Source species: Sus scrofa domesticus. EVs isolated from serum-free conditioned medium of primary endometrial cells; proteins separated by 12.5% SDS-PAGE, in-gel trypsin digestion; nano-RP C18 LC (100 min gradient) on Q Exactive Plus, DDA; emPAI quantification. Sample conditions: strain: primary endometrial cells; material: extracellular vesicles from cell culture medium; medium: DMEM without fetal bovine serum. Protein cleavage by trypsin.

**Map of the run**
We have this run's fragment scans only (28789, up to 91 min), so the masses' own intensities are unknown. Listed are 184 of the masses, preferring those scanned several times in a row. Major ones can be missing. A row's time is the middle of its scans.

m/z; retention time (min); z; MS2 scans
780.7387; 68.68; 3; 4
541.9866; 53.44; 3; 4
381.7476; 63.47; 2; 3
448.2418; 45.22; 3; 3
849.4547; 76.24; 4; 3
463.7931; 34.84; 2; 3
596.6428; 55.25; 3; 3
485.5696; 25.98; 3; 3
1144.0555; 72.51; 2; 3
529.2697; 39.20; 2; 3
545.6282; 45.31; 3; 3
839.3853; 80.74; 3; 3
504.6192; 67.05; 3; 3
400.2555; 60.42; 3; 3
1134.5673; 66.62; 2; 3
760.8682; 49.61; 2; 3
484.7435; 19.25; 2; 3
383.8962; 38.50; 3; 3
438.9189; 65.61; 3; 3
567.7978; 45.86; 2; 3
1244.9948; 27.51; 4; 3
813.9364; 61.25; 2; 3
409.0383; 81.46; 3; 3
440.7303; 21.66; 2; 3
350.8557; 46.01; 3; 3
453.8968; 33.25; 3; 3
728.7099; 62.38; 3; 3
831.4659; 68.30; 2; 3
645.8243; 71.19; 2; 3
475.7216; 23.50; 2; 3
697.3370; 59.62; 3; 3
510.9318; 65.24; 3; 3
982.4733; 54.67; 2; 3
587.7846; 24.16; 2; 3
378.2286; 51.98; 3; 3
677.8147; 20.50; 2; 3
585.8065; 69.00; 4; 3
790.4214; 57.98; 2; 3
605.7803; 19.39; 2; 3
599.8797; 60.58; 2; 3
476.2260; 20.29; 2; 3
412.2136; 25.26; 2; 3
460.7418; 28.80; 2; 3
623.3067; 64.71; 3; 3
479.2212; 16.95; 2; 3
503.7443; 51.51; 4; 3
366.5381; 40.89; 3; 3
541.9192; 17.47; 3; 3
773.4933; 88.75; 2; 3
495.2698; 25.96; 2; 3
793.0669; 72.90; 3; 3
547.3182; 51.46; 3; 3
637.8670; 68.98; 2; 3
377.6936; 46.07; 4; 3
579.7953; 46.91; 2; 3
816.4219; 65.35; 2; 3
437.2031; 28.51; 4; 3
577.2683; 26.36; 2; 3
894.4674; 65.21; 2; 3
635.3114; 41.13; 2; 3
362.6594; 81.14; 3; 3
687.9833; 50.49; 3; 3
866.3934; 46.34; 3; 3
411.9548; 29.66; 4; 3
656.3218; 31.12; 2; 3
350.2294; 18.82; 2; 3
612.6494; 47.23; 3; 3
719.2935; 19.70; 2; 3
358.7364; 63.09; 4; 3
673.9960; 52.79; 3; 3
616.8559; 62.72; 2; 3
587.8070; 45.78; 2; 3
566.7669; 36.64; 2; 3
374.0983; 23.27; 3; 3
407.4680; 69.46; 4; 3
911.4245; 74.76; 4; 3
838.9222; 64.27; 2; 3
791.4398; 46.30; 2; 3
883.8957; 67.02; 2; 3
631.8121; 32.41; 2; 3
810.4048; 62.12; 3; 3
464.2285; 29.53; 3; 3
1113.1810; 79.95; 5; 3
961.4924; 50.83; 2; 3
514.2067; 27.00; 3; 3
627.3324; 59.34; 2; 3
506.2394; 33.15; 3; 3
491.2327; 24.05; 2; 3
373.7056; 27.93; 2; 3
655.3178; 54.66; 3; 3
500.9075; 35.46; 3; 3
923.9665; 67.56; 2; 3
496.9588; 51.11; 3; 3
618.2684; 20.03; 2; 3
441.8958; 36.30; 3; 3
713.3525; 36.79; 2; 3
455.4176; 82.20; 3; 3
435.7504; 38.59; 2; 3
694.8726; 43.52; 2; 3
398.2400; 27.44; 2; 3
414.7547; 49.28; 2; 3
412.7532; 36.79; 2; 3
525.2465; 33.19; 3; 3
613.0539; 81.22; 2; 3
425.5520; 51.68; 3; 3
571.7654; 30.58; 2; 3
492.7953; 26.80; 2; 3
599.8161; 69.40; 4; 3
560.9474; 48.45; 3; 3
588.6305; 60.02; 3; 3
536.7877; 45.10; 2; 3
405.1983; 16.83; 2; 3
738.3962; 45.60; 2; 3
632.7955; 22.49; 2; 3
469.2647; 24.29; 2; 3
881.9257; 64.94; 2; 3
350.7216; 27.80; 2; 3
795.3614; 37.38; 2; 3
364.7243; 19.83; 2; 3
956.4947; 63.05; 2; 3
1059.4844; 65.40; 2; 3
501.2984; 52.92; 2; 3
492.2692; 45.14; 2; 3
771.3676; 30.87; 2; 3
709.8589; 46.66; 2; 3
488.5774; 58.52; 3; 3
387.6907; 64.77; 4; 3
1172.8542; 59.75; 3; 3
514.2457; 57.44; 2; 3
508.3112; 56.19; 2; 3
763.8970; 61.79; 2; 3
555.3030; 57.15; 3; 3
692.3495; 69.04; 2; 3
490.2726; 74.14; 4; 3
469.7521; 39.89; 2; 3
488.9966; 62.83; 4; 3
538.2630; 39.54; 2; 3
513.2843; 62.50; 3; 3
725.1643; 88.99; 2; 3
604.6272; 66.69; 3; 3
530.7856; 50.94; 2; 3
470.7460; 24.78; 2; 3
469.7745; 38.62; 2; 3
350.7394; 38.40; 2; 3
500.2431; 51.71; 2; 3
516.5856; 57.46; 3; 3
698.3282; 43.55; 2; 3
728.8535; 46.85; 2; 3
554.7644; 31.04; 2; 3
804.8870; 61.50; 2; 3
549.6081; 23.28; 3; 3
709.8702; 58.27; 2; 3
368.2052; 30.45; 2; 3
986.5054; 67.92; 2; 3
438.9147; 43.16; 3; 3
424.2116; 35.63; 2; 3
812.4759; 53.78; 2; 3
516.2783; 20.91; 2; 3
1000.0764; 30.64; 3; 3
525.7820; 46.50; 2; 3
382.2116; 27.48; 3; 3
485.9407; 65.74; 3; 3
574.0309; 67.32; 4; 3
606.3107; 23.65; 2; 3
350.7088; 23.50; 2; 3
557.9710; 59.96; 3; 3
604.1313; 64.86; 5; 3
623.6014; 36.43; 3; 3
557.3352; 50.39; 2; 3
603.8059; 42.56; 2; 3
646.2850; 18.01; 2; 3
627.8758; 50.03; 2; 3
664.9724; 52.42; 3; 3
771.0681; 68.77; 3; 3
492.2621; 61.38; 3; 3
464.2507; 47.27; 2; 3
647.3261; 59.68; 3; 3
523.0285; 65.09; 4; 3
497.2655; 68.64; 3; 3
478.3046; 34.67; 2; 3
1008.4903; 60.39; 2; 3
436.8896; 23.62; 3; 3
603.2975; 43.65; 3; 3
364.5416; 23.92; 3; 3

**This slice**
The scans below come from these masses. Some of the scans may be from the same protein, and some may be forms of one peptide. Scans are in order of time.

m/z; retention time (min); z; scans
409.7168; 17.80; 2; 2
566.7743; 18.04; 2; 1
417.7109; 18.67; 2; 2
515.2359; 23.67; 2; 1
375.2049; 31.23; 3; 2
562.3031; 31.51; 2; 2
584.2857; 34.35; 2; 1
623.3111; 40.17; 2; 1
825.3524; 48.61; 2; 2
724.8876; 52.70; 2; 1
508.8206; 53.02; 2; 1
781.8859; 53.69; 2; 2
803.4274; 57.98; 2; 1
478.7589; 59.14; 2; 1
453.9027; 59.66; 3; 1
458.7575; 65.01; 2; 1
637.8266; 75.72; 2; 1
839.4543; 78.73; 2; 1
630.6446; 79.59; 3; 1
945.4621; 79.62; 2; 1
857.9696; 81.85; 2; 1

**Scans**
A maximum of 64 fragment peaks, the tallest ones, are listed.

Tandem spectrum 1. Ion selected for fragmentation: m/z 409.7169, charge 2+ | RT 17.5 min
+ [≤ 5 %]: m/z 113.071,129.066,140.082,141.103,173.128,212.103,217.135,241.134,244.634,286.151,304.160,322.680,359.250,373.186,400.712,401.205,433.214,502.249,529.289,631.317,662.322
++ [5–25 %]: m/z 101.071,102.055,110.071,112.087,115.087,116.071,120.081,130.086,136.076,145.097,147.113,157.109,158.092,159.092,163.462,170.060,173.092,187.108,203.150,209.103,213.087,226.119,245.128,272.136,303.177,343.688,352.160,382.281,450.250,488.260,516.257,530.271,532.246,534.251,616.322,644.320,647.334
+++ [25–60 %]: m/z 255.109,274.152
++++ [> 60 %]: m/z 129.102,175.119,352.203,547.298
Fragment ions: y1 +R = 175.119, y4 +AFG = 450.250, y5 +P = 547.298, y5 2+ = 274.152, y6 +D = 662.322, b2 +RD = 272.136, b6 = 644.320, y1-H2O = 157.109, y1-NH3 = 158.092, y4-NH3 = 433.214, y5-NH3 = 530.271, b2-NH3 = 255.109, b3-NH3 = 352.160, b4-NH3 2+ = 212.103, a6 = 616.322, precursor-H2O 2+ = 400.712, precursor-NH3 2+ = 401.205, internal PAFG = 373.186, imm(R-NH3) = 112.087, imm(F) = 120.081
Candidates: {"RDPAFGR": "more likely than not", "RDPFAGR": "less likely"}
The peaks leave doubt about the order of one residue pair.
Protein: Heat shock protein 90 alpha family class A member 1 (HSP90AA1, A0A4X1TM49), if the peptide is right

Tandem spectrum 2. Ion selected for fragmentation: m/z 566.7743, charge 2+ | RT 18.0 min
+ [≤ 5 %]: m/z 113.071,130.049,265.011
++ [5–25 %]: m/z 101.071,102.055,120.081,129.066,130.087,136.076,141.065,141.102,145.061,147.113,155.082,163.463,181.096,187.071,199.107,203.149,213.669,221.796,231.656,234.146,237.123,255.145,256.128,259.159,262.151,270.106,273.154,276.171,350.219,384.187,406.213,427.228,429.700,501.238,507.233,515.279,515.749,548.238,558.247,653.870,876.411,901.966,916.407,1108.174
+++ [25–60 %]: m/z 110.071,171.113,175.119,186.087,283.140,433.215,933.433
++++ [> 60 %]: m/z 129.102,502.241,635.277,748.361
Fragment ions: y1 +R = 175.119, y2 +S = 262.151, y4 +GN = 433.215, y5 +D = 548.238, y6 +S = 635.277, y7 +L = 748.361, y8 +Q = 876.411, y9 +G = 933.433, y10 2+ +P = 515.749, b2 +TP = 199.107, b3 +G = 256.128, b4 +Q = 384.187, y8-H2O 2+ = 429.700, y9-NH3 = 916.407, y10-NH3 2+ = 507.233, b2-H2O = 181.096, a2 = 171.113, internal PG = 155.082, internal GQ = 186.087, internal PGQ = 283.140, imm(Q) = 101.071
Candidates: {"TPGQLSDGNSR as its M+1 isotope": "almost certain"}
Protein: VPS26 retromer complex component B (VPS26B, A0A8D0UBS8)

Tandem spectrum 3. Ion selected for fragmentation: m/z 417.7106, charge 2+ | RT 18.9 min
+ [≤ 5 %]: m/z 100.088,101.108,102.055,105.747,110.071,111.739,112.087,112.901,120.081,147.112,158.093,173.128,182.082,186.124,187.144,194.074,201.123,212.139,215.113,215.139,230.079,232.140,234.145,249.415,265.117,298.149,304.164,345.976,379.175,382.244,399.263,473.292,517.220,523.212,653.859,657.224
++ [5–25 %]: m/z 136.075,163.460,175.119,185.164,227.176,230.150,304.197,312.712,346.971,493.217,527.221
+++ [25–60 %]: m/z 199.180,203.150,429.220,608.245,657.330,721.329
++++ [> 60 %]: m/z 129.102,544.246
Fragment ions: y1 +R = 175.119, y2 +G = 232.140, y3 +M[Oxidation] = 379.175, y4 +N = 493.217, y5 +D = 608.245, y6 +L = 721.329, b2 +IL = 227.176, y1-NH3 = 158.093, y2-NH3 = 215.113, y4-CH4SO = 429.220, y5-CH4SO = 544.246, y6-CH4SO = 657.330, a2 = 199.180, imm(R-NH3) = 112.087
Candidates: {"ILDNM[Oxidation]GR": "almost certain"}
Protein: Phospholipid scramblase (PLSCR1, A0A8D0UHS5)

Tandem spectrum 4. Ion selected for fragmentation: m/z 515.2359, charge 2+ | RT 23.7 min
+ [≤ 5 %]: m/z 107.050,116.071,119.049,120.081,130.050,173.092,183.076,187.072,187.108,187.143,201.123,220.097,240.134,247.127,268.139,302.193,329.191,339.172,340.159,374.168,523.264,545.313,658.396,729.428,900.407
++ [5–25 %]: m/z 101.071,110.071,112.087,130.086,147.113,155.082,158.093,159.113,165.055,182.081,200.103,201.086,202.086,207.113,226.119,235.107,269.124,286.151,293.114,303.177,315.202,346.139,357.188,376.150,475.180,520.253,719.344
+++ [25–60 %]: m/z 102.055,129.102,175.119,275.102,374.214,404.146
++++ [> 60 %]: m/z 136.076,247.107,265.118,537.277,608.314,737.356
Fragment ions: y1 +R = 175.119, y2 +Q = 303.177, y3 +A = 374.214, y4 +Y = 537.277, y5 +A = 608.314, y6 +E = 737.356, b2 +EY = 293.114, y1-NH3 = 158.093, y2-NH3 = 286.151, y3-NH3 = 357.188, y4-NH3 = 520.253, y6-H2O = 719.344, b2-H2O = 275.102, b3-H2O = 404.146, b4-H2O = 475.180, a1 = 102.055, a2 = 265.118, internal EA-CO = 173.092, internal EA-H2O = 183.076, internal AQ = 200.103, internal EA = 201.086, internal AY-CO = 207.113, internal AY = 235.107, imm(Q) = 101.071, imm(R-NH3) = 112.087, imm(Y) = 136.076
Candidates: {"EYEAYAQR": "almost certain"}
Protein: Major prion protein (PRNP, P49927)

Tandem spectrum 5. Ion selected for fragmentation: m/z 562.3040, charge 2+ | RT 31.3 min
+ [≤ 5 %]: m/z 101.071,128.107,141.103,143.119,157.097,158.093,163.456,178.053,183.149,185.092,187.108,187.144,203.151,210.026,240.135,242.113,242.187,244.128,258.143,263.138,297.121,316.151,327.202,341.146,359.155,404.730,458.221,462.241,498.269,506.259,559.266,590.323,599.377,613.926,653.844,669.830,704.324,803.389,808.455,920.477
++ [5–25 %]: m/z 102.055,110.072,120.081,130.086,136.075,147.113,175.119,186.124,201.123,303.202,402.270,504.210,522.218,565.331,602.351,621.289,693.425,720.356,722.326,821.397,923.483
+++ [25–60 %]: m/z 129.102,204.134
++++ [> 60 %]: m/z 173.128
Fragment ions: y1 +K = 147.113, y2 +G = 204.134, y3 +V = 303.202, y4 +V = 402.270, y5 +Y = 565.331, y6 +K = 693.425, y7 +D = 808.455, y7 2+ = 404.730, y8 +D = 923.483, y8 2+ = 462.241, b2 +SL = 201.123, b3 +D = 316.151, b5 +DK = 559.266, b6 +Y = 722.326, b7 +V = 821.397, b8 +V = 920.477, y1-H2O = 129.102, y1-NH3 = 130.086, y2-H2O = 186.124, y2-NH3 = 187.108, b6-H2O = 704.324, b7-H2O = 803.389, a2 = 173.128, internal VG = 157.097, internal DK = 244.128, internal YV = 263.138, internal DDK = 359.155, internal DKYV = 506.259, internal DDKY = 522.218, imm(Y) = 136.075
Candidates: {"SLDDKYVVGK": "almost certain"}
Protein: Phospholipid scramblase (PLSCR1, A0A8D0UHS5)

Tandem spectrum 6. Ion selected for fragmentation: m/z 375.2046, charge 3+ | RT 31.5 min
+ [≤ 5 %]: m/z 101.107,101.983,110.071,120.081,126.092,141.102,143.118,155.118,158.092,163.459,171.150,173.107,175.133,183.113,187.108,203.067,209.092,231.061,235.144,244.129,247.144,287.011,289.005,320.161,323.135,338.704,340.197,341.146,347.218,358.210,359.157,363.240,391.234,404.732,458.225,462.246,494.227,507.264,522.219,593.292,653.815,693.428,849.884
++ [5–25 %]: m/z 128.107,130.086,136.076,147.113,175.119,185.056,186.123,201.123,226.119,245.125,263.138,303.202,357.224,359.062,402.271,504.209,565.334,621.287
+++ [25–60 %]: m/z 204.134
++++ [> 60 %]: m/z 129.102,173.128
Same neutral mass as scan 5, in a different charge state and at about the same time. The peaks in common include scan 5's y1, y2, y3, y4, y5, y6, y7 2+ and y8 2+.
Fragment ions: y1 +K = 147.113, y2 +G = 204.134, y3 +V = 303.202, y4 +V = 402.271, y5 +Y = 565.334, y6 +K = 693.428, y6 2+ = 347.218, y7 2+ +D = 404.732, y8 2+ +D = 462.246, b2 +SL = 201.123, y1-H2O = 129.102, y1-NH3 = 130.086, y2-H2O = 186.123, y2-NH3 = 187.108, y6-NH3 2+ = 338.704, b2-H2O = 183.113, a2 = 173.128, internal DD-CO = 203.067, internal DD = 231.061, internal YV-CO = 235.144, internal DK = 244.129, internal YV = 263.138, internal DDK = 359.157, internal KYV = 391.234, internal DDKY = 522.219, imm(K) = 101.107, imm(Y) = 136.076
Candidates: {"SLDDKYVVGK": "almost certain"}
Protein: Phospholipid scramblase (PLSCR1, A0A8D0UHS5)

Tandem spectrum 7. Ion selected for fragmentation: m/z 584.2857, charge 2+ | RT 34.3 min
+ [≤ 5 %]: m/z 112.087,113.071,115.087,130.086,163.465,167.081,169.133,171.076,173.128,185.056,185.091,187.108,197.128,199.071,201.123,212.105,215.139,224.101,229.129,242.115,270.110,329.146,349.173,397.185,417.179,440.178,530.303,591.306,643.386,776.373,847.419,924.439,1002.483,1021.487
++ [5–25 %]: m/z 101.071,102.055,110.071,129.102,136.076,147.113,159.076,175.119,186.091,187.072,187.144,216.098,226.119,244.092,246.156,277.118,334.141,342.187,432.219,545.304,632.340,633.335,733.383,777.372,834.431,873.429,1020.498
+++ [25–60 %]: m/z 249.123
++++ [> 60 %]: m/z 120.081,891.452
Fragment ions: y1 +R = 175.119, y2 +A = 246.156, y4 +GE = 432.219, y5 +L = 545.304, y6 +S = 632.340, y7 +T = 733.383, y8 +T = 834.431, y9 +G = 891.452, y10 +E = 1020.498, b2 +FE = 277.118, b3 +G = 334.141, y2-NH3 = 229.129, y10-H2O = 1002.483, b4-H2O = 417.179, a2 = 249.123, internal GT = 159.076, internal SL-CO = 173.128, internal EG = 187.072, internal SL = 201.123, imm(E) = 102.055, imm(R-NH3) = 112.087, imm(F) = 120.081
Candidates: {"FEGTTSLGEAR": "almost certain"}
Protein: VPS26 retromer complex component B (VPS26B, A0A8D0UBS8)

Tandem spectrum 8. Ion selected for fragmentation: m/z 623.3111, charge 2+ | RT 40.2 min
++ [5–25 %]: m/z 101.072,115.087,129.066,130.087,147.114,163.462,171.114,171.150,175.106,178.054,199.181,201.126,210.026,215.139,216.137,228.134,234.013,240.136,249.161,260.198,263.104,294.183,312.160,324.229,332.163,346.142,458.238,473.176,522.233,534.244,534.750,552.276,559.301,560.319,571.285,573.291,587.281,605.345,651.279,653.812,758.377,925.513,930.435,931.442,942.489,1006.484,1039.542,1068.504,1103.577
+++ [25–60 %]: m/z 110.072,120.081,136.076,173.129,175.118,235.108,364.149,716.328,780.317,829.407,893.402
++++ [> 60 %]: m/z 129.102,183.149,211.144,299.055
Fragment ions: y1 +R = 175.118, y4 +EM[Oxidation]A = 522.233, y5 +E = 651.279, y6 +E = 780.317, y7 +L = 893.402, y8 +L = 1006.484, y9 2+ +P = 552.276, b3 +AAP = 240.136, y4-CH4SO = 458.238, y5-CH4SO = 587.281, y7-CH4SO = 829.407, y8-CH4SO = 942.489, y9-CH4SO = 1039.542, a2 = 115.087
Candidates: {"AAPLLEEEM[Oxidation]AR": "almost certain"}
Protein: NAD(P)(+)--arginine ADP-ribosyltransferase (A0A480ZKC7)

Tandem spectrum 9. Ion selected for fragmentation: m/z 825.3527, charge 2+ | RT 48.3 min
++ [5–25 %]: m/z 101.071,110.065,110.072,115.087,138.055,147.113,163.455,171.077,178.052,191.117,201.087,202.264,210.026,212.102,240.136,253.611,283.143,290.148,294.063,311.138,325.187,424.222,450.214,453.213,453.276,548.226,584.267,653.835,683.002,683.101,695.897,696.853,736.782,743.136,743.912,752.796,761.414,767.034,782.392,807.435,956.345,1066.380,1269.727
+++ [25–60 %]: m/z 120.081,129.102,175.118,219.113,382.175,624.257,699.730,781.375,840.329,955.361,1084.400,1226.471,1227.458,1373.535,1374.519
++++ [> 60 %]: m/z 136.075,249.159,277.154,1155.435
Fragment ions: y1 +R = 175.118, y3 +C[+71.0371]T = 450.214, y4 +C[+71.0371] = 624.257, y6 +TD = 840.329, y7 +D = 955.361, y8 +E = 1084.400, y9 +A = 1155.435, y10 +A = 1226.471, y11 +F = 1373.535, b2 +IY = 277.154, b3 +F = 424.222, b11 = 1374.519, y8-H2O = 1066.380, a2 = 249.159, internal FA-CO = 191.117, internal AE = 201.087, internal FA = 219.113, internal YF-CO = 283.143, internal FAA = 290.148, internal YF = 311.138, internal YFA = 382.175, internal YFAA = 453.213, imm(F) = 120.081, imm(Y) = 136.075
Candidates: {"IYFAAEDTDC[+71.0371]C[+71.0371]TR": "highly likely"}
Protein: Phospholipid scramblase (PLSCR1, A0A8D0UHS5)

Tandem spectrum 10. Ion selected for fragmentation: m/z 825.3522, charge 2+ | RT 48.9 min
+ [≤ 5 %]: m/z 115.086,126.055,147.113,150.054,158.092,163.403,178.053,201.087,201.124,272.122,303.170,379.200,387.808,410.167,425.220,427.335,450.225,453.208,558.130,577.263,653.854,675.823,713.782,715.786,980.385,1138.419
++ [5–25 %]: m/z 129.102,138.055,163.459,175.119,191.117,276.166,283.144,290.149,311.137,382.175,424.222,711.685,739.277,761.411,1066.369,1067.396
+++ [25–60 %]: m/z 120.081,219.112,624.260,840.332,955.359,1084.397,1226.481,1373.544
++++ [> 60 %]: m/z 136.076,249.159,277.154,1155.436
The same precursor as scan 9. Shared peaks include scan 9's y1, y4, y6, y7, y8, y9, y10 and y11.
Fragment ions: y1 +R = 175.119, y2 +T = 276.166, y4 +C[+71.0371]C[+71.0371] = 624.260, y5 +D = 739.277, y6 +T = 840.332, y7 +D = 955.359, y8 +E = 1084.397, y9 +A = 1155.436, y10 +A = 1226.481, y11 +F = 1373.544, b2 +IY = 277.154, b3 +F = 424.222, y1-NH3 = 158.092, y9-NH3 = 1138.419, a2 = 249.159, internal FA-CO = 191.117, internal AE = 201.087, internal FA = 219.112, internal AAE = 272.122, internal YF-CO = 283.144, internal FAA = 290.149, internal YF = 311.137, internal YFA = 382.175, imm(F) = 120.081, imm(Y) = 136.076
Candidates: {"IYFAAEDTDC[+71.0371]C[+71.0371]TR": "highly likely"}
Protein: Phospholipid scramblase (PLSCR1, A0A8D0UHS5)

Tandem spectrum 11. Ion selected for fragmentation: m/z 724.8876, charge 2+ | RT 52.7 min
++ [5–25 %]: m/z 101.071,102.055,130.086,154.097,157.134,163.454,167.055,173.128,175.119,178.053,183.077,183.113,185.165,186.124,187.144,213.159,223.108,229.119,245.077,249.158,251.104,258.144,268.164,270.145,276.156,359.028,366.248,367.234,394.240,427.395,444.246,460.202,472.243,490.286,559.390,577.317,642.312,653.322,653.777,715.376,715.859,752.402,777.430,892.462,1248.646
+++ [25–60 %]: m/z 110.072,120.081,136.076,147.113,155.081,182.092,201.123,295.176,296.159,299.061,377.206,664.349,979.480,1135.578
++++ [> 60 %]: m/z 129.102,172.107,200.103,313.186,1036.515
Fragment ions: y1 +K = 147.113, y2 +E = 276.156, y3 +T = 377.206, y4 +I = 490.286, y5 +S = 577.317, y6 +S = 664.349, y7 +I = 777.430, y8 +D = 892.462, y9 +S = 979.480, y10 +G = 1036.515, y11 +V = 1135.578, y12 +I = 1248.646, b2 +QA = 200.103, b3 +I = 313.186, y1-H2O = 129.102, y1-NH3 = 130.086, y2-H2O = 258.144, b2-H2O = 182.092, b2-NH3 = 183.077, b3-H2O = 295.176, b3-NH3 = 296.159, b4-H2O = 394.240, b7-H2O = 653.322, a1 = 101.071, a2 = 172.107, precursor-H2O 2+ = 715.376, precursor-NH3 2+ = 715.859, internal IS-CO = 173.128, internal IS-H2O = 183.113, internal IV-CO = 185.165, internal IS = 201.123, internal IV = 213.159, internal DI = 229.119, imm(E) = 102.055
Candidates: {"QAIVGSDISSITEK as its M+1 isotope": "almost certain"}
Protein: Interferon-induced protein 44-like (A0A4X1UQ31)

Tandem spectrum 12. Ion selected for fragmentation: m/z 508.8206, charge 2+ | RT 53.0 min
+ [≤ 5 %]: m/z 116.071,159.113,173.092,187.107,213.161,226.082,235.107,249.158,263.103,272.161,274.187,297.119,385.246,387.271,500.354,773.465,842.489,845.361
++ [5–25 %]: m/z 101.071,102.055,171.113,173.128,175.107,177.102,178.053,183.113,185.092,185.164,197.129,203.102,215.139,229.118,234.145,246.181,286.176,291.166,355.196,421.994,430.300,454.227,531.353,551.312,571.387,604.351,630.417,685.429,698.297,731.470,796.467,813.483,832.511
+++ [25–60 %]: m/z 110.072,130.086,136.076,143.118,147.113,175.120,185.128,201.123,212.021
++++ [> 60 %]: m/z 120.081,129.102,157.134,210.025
Fragment ions: y1 +K = 147.113, y2 +V = 246.181, y4 +AL = 430.300, y5 +T = 531.353, y6 +V = 630.417, y7 +T = 731.470, y8 +T = 832.511, b2 +AL = 185.128, b3 +T = 286.176, y1-H2O = 129.102, y1-NH3 = 130.086, a2 = 157.134, internal VTA = 272.161, internal VTAL = 385.246
Candidates: {"ALTTVTALVK": "almost certain"}
Protein: Sphingomyelin phosphodiesterase (SMPD1, A0A8D0V2F8)

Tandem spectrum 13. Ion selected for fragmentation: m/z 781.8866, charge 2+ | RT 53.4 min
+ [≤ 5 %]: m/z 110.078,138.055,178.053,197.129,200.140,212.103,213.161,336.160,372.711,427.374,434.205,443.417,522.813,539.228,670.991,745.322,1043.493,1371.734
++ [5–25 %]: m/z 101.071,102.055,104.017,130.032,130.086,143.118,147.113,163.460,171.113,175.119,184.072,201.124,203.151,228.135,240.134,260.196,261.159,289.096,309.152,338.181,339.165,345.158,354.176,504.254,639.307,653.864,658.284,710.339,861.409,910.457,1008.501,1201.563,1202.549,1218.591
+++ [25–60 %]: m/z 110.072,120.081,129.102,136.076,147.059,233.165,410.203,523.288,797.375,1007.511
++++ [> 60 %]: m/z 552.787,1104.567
Fragment ions: y1 +R = 175.119, y2 +Y = 338.181, y5 +ATE = 639.307, y6 +A = 710.339, y7 +S = 797.375, y8 +L = 910.457, y9 +P = 1007.511, y9 2+ = 504.254, y10 +P = 1104.567, y10 2+ = 552.787, y11 +N = 1218.591, b2 +GL = 171.113, b3 +C[+71.0371] = 345.158, y11-NH3 = 1201.563, b5-NH3 = 539.228, a2 = 143.118, internal LS = 201.124, internal NP = 212.103, internal C[+71.0371]N = 289.096, internal NPP = 309.152, imm(E) = 102.055, imm(Y) = 136.076
Candidates: {"GLC[+71.0371]NPPLSAATEYR": "highly likely"}
Protein: Uroplakin-3a isoform 1 (A0A480H9C8)

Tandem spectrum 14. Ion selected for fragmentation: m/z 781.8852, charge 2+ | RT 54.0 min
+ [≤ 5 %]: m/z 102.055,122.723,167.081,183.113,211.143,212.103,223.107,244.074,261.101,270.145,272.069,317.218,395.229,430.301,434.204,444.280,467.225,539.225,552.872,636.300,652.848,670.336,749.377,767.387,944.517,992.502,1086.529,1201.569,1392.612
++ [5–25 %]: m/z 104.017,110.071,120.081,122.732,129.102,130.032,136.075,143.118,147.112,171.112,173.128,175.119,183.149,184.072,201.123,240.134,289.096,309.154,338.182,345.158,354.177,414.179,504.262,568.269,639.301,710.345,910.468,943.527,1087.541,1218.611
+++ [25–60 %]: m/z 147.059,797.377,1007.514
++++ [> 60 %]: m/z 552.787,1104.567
Same precursor as scan 13. The peaks in common include scan 13's y6, y7, y8, y9, y9 2+, y10, y10 2+ and y11.
Fragment ions: y1 +R = 175.119, y2 +Y = 338.182, y3 +E = 467.225, y4 +T = 568.269, y6 +AA = 710.345, y7 +S = 797.377, y8 +L = 910.468, y9 +P = 1007.514, y9 2+ = 504.262, y10 +P = 1104.567, y10 2+ = 552.787, y11 +N = 1218.611, b2 +GL = 171.112, b3 +C[+71.0371] = 345.158, y10-NH3 = 1087.541, b5-NH3 = 539.225, a2 = 143.118, internal LS-CO = 173.128, internal LS-H2O = 183.113, internal PL-CO = 183.149, internal LS = 201.123, internal PL = 211.143, internal NP = 212.103, internal C[+71.0371]N-CO = 261.101, internal C[+71.0371]N = 289.096, internal NPP = 309.154, internal PPLS = 395.229, imm(E) = 102.055, imm(Y) = 136.075
Candidates: {"GLC[+71.0371]NPPLSAATEYR": "highly likely"}
Protein: Uroplakin-3a isoform 1 (A0A480H9C8)

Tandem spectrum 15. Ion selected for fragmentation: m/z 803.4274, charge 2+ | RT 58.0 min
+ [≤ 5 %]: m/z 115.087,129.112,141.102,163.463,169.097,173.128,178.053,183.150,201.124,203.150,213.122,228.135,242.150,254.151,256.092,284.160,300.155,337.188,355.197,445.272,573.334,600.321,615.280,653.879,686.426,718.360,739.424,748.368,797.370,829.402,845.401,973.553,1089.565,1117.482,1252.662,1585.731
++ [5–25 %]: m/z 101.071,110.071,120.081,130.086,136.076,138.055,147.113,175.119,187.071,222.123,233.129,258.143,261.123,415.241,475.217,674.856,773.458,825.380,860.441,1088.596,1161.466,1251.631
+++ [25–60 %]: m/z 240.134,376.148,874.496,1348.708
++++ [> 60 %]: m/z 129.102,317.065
Fragment ions: y1 +K = 147.113, y4 +NAL = 445.272, y5 +Q = 573.334, y6 +L = 686.426, y7 +S = 773.458, y8 +T = 874.496, y9 +V = 973.553, y10 +D = 1088.596, y12 +PY = 1348.708, y12 2+ = 674.856, b2 +EK = 258.143, b3 +P = 355.197, y1-H2O = 129.102, y1-NH3 = 130.086, b2-H2O = 240.134, b3-H2O = 337.188, b5-H2O = 615.280, internal PYD = 376.148, internal PYDV = 475.217, imm(Q) = 101.071, imm(Y) = 136.076
Candidates: {"EKPYDVTSLQNALK": "almost certain"}
Protein: Epithelial cell adhesion molecule (TACSTD1, Q75QW1)

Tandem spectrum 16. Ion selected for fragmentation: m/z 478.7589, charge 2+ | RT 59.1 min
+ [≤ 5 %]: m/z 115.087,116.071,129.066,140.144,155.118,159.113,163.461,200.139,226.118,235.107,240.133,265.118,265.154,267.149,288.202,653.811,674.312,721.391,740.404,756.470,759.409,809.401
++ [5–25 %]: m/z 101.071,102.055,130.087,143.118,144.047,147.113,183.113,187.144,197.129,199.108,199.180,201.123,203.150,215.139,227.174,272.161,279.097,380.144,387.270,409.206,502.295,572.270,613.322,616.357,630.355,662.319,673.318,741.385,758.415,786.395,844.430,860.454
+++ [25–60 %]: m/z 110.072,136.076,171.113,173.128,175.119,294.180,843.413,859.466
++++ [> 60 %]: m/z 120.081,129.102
Fragment ions: y1 +K = 147.113, y2 +F = 294.180, y3 +D = 409.206, y4 +Y = 572.270, y5 +T = 673.318, y6 +L = 786.395, y7 +G = 843.413, b2 +LG = 171.113, y1-H2O = 129.102, y1-NH3 = 130.087, a2 = 143.118, internal GLT = 272.161, internal TYD = 380.144, imm(F) = 120.081, imm(Y) = 136.076
Candidates: {"LGLTYDFK": "almost certain"}
Protein: Interferon-induced protein 44-like (A0A4X1UQ31)

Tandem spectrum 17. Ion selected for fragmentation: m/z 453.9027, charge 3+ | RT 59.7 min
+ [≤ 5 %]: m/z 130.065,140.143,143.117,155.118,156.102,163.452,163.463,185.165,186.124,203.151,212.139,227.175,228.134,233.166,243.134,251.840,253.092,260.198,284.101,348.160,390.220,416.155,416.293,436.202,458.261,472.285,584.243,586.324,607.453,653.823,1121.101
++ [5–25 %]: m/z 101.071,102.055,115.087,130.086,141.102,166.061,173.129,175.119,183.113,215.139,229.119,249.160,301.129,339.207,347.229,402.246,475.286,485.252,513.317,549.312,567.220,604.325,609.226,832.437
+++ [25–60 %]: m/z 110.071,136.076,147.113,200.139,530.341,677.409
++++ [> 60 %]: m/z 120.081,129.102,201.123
Fragment ions: y1 +K = 147.113, y2 +I = 260.198, y3 +S = 347.229, y4 +Q = 475.286, y5 +E = 604.325, y7 +DL = 832.437, y8 2+ +H = 485.252, b2 +NI = 228.134, y1-H2O = 129.102, y1-NH3 = 130.086, y4-NH3 = 458.261, a2 = 200.139, internal YHD = 416.155, imm(Q) = 101.071, imm(E) = 102.055, imm(H) = 110.071, imm(Y) = 136.076
Candidates: {"NIYHDLEQSIK": "almost certain"}
Protein: Protein kinase C and casein kinase substrate in neurons 2 (PACSIN2, A0A8D1LYW3)

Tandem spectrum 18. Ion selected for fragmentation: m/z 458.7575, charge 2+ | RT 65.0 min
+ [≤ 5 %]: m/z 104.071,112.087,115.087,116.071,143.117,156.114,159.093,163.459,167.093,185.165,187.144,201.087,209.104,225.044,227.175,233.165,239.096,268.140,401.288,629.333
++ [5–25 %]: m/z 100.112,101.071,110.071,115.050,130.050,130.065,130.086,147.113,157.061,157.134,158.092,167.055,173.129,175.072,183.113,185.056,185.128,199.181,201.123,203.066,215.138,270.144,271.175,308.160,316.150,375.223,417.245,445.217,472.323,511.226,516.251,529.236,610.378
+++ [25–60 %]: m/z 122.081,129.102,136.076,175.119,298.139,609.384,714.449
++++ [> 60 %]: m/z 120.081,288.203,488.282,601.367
Fragment ions: y1 +R = 175.119, y2 +L = 288.203, y3 +E = 417.245, y4 +A = 488.282, y5 +L = 601.367, y6 +L = 714.449, b2 +DS = 203.066, b3 +L = 316.150, y1-NH3 = 158.092, y2-NH3 = 271.175, b2-H2O = 185.056, b3-H2O = 298.139, a2 = 175.072, internal LA-CO = 157.134, internal SL-CO = 173.129, internal SL-H2O = 183.113, internal LA = 185.128, internal LL-CO = 199.181, internal AE = 201.087, internal SL = 201.123, internal LL = 227.175, imm(R-NH3) = 112.087
Candidates: {"DSLLAELR": "almost certain"}
Protein: Interferon-induced protein 44-like (A0A4X1UQ31)

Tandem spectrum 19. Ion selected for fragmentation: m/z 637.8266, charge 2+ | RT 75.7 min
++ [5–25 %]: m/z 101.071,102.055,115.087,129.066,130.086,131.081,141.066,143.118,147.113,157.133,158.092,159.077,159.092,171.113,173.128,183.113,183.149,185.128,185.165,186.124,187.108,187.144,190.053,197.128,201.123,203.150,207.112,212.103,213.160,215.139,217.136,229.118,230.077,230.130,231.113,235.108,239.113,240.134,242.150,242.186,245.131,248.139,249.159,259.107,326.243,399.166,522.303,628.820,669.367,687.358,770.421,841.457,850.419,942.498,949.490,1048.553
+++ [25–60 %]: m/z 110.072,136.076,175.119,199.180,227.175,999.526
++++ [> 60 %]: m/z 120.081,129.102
Fragment ions: y1 +R = 175.119, y4 +FSL = 522.303, y5 +F = 669.367, y6 +T = 770.421, y7 +A = 841.457, y8 +T = 942.498, y9 +G = 999.526, y1-NH3 = 158.092, b2-NH3 = 259.107, a1 = 101.071, a2 = 248.139, precursor-H2O 2+ = 628.820, imm(F) = 120.081
Candidates: {"QFGTATFFSLR": "highly likely"}
Protein: NAD(P)(+)--arginine ADP-ribosyltransferase (A0A480ZKC7)

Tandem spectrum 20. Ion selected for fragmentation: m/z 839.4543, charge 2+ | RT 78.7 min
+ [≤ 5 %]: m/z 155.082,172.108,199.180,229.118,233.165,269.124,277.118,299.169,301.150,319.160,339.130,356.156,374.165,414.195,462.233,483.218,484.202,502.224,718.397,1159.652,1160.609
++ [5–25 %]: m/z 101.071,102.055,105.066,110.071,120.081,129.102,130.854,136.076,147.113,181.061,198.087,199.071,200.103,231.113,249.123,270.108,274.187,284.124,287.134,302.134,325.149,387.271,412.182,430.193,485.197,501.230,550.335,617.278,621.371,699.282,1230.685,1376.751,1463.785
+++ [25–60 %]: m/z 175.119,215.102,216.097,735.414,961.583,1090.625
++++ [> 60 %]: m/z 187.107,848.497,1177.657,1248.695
Fragment ions: y1 +R = 175.119, y2 +V = 274.187, y3 +L = 387.271, y4 +Y = 550.335, y5 +A = 621.371, y6 +N = 735.414, y7 +L = 848.497, y8 +I = 961.583, y9 +E = 1090.625, y10 +S = 1177.657, y11 +A = 1248.695, y12 +Q = 1376.751, y13 +S = 1463.785, b2 +DV = 215.102, b3 +S = 302.134, b4 +Q = 430.193, b5 +A = 501.230, y10-H2O = 1159.652, y11-H2O = 1230.685, b3-H2O = 284.124, b4-H2O = 412.182, b5-H2O = 483.218, b5-NH3 = 484.202, a2 = 187.107, internal QA-CO = 172.108, internal SQ-H2O = 198.087, internal QA = 200.103, internal SQ = 216.097, internal SQA-H2O = 269.124, internal SQA = 287.134, internal LNA = 299.169, internal SQAS = 374.165, internal LNAY = 462.233, imm(Q) = 101.071, imm(E) = 102.055, imm(Y) = 136.076
Candidates: {"DVSQASEILNAYLVR": "highly likely"}
Protein: Uroplakin-3a isoform 1 (A0A480H9C8)

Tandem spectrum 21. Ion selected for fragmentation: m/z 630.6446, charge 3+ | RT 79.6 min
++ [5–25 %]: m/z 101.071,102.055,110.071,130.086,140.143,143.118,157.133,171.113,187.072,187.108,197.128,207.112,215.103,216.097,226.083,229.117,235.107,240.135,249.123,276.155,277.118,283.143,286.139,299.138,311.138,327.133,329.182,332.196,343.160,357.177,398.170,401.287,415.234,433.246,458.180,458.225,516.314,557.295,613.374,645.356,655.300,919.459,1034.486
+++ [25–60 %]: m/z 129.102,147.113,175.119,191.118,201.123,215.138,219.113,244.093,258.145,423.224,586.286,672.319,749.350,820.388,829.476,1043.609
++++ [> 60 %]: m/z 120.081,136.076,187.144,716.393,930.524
Fragment ions: y1 +K = 147.113, y2 +E = 276.155, y3 +F = 423.224, y4 +Y = 586.286, y5 +Y = 749.350, y6 +A = 820.388, y7 +V = 919.459, y8 +D = 1034.486, b2 +TL = 215.138, b3 +N = 329.182, b4 +E = 458.225, b5 +V = 557.295, b6 +D = 672.319, y1-H2O = 129.102, y1-NH3 = 130.086, y2-H2O = 258.145, b2-H2O = 197.128, b6-NH3 = 655.300, a2 = 187.144, internal VA-CO = 143.118, internal VA = 171.113, internal AD = 187.072, internal VD-CO = 187.108, internal EV-CO = 201.123, internal AY-CO = 207.112, internal VD = 215.103, internal NE-CO = 216.097, internal NE-H2O = 226.083, internal EV = 229.117, internal AY = 235.107, internal NE = 244.093, internal FE-CO = 249.123, internal FE = 277.118, internal YF-CO = 283.143, internal ADV = 286.139, internal YY-CO = 299.138, internal YF = 311.138, internal YY = 327.133, internal NEV = 343.160, internal LNE = 357.177, internal AYY = 398.170, imm(E) = 102.055, imm(F) = 120.081, imm(Y) = 136.076
Candidates: {"TLNEVDIADVAYYFEK": "almost certain"}
Protein: Epithelial cell adhesion molecule (TACSTD1, Q75QW1)

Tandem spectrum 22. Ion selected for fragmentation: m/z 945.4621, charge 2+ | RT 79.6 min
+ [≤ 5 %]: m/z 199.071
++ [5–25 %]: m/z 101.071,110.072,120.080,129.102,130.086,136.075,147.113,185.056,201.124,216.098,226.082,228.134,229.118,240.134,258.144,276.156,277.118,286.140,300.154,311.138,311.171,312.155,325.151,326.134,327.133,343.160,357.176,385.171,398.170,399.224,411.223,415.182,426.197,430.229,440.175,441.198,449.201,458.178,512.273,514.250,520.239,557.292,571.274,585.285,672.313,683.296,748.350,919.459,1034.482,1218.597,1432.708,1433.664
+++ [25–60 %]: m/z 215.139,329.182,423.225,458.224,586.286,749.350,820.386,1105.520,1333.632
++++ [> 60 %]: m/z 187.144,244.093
Same neutral mass as scan 21, in a different charge state and at about the same time. Recurring here: that scan's y1, y2, y3, y4, y5, y6, y7 and y8.
Fragment ions: y1 +K = 147.113, y2 +E = 276.156, y3 +F = 423.225, y4 +Y = 586.286, y5 +Y = 749.350, y6 +A = 820.386, y7 +V = 919.459, y8 +D = 1034.482, y9 +A = 1105.520, y10 +I = 1218.597, y11 +D = 1333.632, y12 +V = 1432.708, b2 +TL = 215.139, b3 +N = 329.182, b4 +E = 458.224, b5 +V = 557.292, b6 +D = 672.313, y1-H2O = 129.102, y1-NH3 = 130.086, y2-H2O = 258.144, b3-H2O = 311.171, b3-NH3 = 312.155, b4-NH3 = 441.198, a2 = 187.144, a4 = 430.229, internal EV-CO = 201.124, internal NE-CO = 216.098, internal NE-H2O = 226.082, internal LN = 228.134, internal EV = 229.118, internal NE = 244.093, internal FE = 277.118, internal ADV = 286.140, internal DIA = 300.154, internal YF = 311.138, internal NEV-H2O = 325.151, internal YY = 327.133, internal NEV = 343.160, internal LNE = 357.176, internal AYY = 398.170, internal VDIA = 399.224, internal DIAD = 415.182, internal DVAY = 449.201, imm(F) = 120.080, imm(Y) = 136.075
Candidates: {"TLNEVDIADVAYYFEK": "almost certain"}
Protein: Epithelial cell adhesion molecule (TACSTD1, Q75QW1)

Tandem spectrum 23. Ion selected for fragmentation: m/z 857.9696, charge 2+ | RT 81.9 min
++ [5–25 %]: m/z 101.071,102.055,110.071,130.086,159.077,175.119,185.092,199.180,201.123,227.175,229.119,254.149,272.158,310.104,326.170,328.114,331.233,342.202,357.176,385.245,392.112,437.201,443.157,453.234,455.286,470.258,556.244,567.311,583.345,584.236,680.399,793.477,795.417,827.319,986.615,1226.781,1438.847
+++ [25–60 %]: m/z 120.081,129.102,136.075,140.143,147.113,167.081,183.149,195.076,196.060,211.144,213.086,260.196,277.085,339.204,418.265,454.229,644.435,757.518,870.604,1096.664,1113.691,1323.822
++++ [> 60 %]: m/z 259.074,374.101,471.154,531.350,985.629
Fragment ions: y1 +K = 147.113, y2 +L = 260.196, y3 +A = 331.233, y4 +S = 418.265, y5 +L = 531.350, y6 +I = 644.435, y7 +L = 757.518, y8 +I = 870.604, y9 +D = 985.629, y10 +Q = 1113.691, y11 +L = 1226.781, y12 +P = 1323.822, y13 +D = 1438.847, b2 +EM[Oxidation] = 277.085, b3 +D = 392.112, y1-H2O = 129.102, y1-NH3 = 130.086, y10-NH3 = 1096.664, b2-CH4SO = 213.086, b2-H2O = 259.074, b3-CH4SO = 328.114, b3-H2O = 374.101, b4-H2O = 471.154, b5-H2O = 584.236, b7-H2O = 827.319, a1 = 102.055, internal SA = 159.077, internal PL-CO = 183.149, internal IL-CO = 199.180, internal LS = 201.123, internal PL = 211.144, internal IL = 227.175, internal DI = 229.119, internal LSA-H2O = 254.149, internal LSA = 272.158, internal DPL = 326.170, internal PLQ = 339.204, internal DIL = 342.202, internal LQD = 357.176, internal ILSA = 385.245, internal DPLQ = 454.229, internal DILI = 455.286, internal LQDI = 470.258, internal PLQDI = 567.311, internal PLQDIL = 680.399, imm(Q) = 101.071
Candidates: {"EM[Oxidation]DPLQDILILSALK": "almost certain"}
Protein: Interferon-induced protein 44-like (A0A4X1UQ31)

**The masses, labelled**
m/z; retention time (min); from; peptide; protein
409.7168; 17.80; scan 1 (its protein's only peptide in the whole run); RDPAFGR (uncertain); HSP90AA1, if the peptide is right (rests on one peptide)
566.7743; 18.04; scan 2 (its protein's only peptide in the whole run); TPGQLSDGNSR as its M+1 isotope; VPS26B (rests on one peptide)
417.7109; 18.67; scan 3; ILDNM[Oxidation]GR; PLSCR1
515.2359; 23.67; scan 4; EYEAYAQR; PRNP
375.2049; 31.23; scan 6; SLDDKYVVGK; PLSCR1
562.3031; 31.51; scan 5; SLDDKYVVGK; PLSCR1
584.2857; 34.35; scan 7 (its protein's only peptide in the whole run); FEGTTSLGEAR; VPS26B (rests on one peptide)
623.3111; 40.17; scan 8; AAPLLEEEM[Oxidation]AR; NAD(P)(+)--arginine ADP-ribosyltransferase (A0A480ZKC7)
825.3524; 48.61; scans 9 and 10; IYFAAEDTDC[+71.0371]C[+71.0371]TR; PLSCR1
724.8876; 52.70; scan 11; QAIVGSDISSITEK as its M+1 isotope; Interferon-induced protein 44-like (A0A4X1UQ31)
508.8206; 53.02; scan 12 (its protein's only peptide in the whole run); ALTTVTALVK; SMPD1 (rests on one peptide)
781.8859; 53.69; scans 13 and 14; GLC[+71.0371]NPPLSAATEYR; Uroplakin-3a isoform 1 (A0A480H9C8)
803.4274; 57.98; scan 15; EKPYDVTSLQNALK; TACSTD1
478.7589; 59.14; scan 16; LGLTYDFK; Interferon-induced protein 44-like (A0A4X1UQ31)
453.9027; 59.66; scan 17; NIYHDLEQSIK; PACSIN2
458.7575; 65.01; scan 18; DSLLAELR; Interferon-induced protein 44-like (A0A4X1UQ31)
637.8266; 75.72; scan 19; QFGTATFFSLR; NAD(P)(+)--arginine ADP-ribosyltransferase (A0A480ZKC7)
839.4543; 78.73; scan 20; DVSQASEILNAYLVR; Uroplakin-3a isoform 1 (A0A480H9C8)
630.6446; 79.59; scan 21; TLNEVDIADVAYYFEK; TACSTD1
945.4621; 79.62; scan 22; TLNEVDIADVAYYFEK; TACSTD1
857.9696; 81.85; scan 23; EM[Oxidation]DPLQDILILSALK; Interferon-induced protein 44-like (A0A4X1UQ31)

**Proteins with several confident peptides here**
- Scans 2 and 7: 2 peptides of VPS26 retromer complex component B (VPS26B, A0A8D0UBS8). These scans cover residues 344-365 of its 366 residues.
- Scans 3, 5, 6, 9 and 10: 3 peptides of Phospholipid scramblase (PLSCR1, A0A8D0UHS5). These scans cover residues 143-155, 168-174 and 253-262 of its 321 residues.
- Scans 8 and 19: 2 peptides of NAD(P)(+)--arginine ADP-ribosyltransferase (A0A480ZKC7). These scans cover residues 120-130 and 263-273 of its 372 residues.
- Scans 11, 16, 18 and 23: 4 peptides of Interferon-induced protein 44-like (A0A4X1UQ31). These scans cover residues 247-254, 286-293, 335-348 and 516-530 of its 546 residues.
- Scans 13, 14 and 20: 2 peptides of Uroplakin-3a isoform 1 (A0A480H9C8). These scans cover residues 121-135 and 150-163 of its 285 residues.
- Scans 15, 21 and 22: 2 peptides of Epithelial cell adhesion molecule (TACSTD1, Q75QW1). These scans cover residues 154-167 and 203-218 of its 314 residues.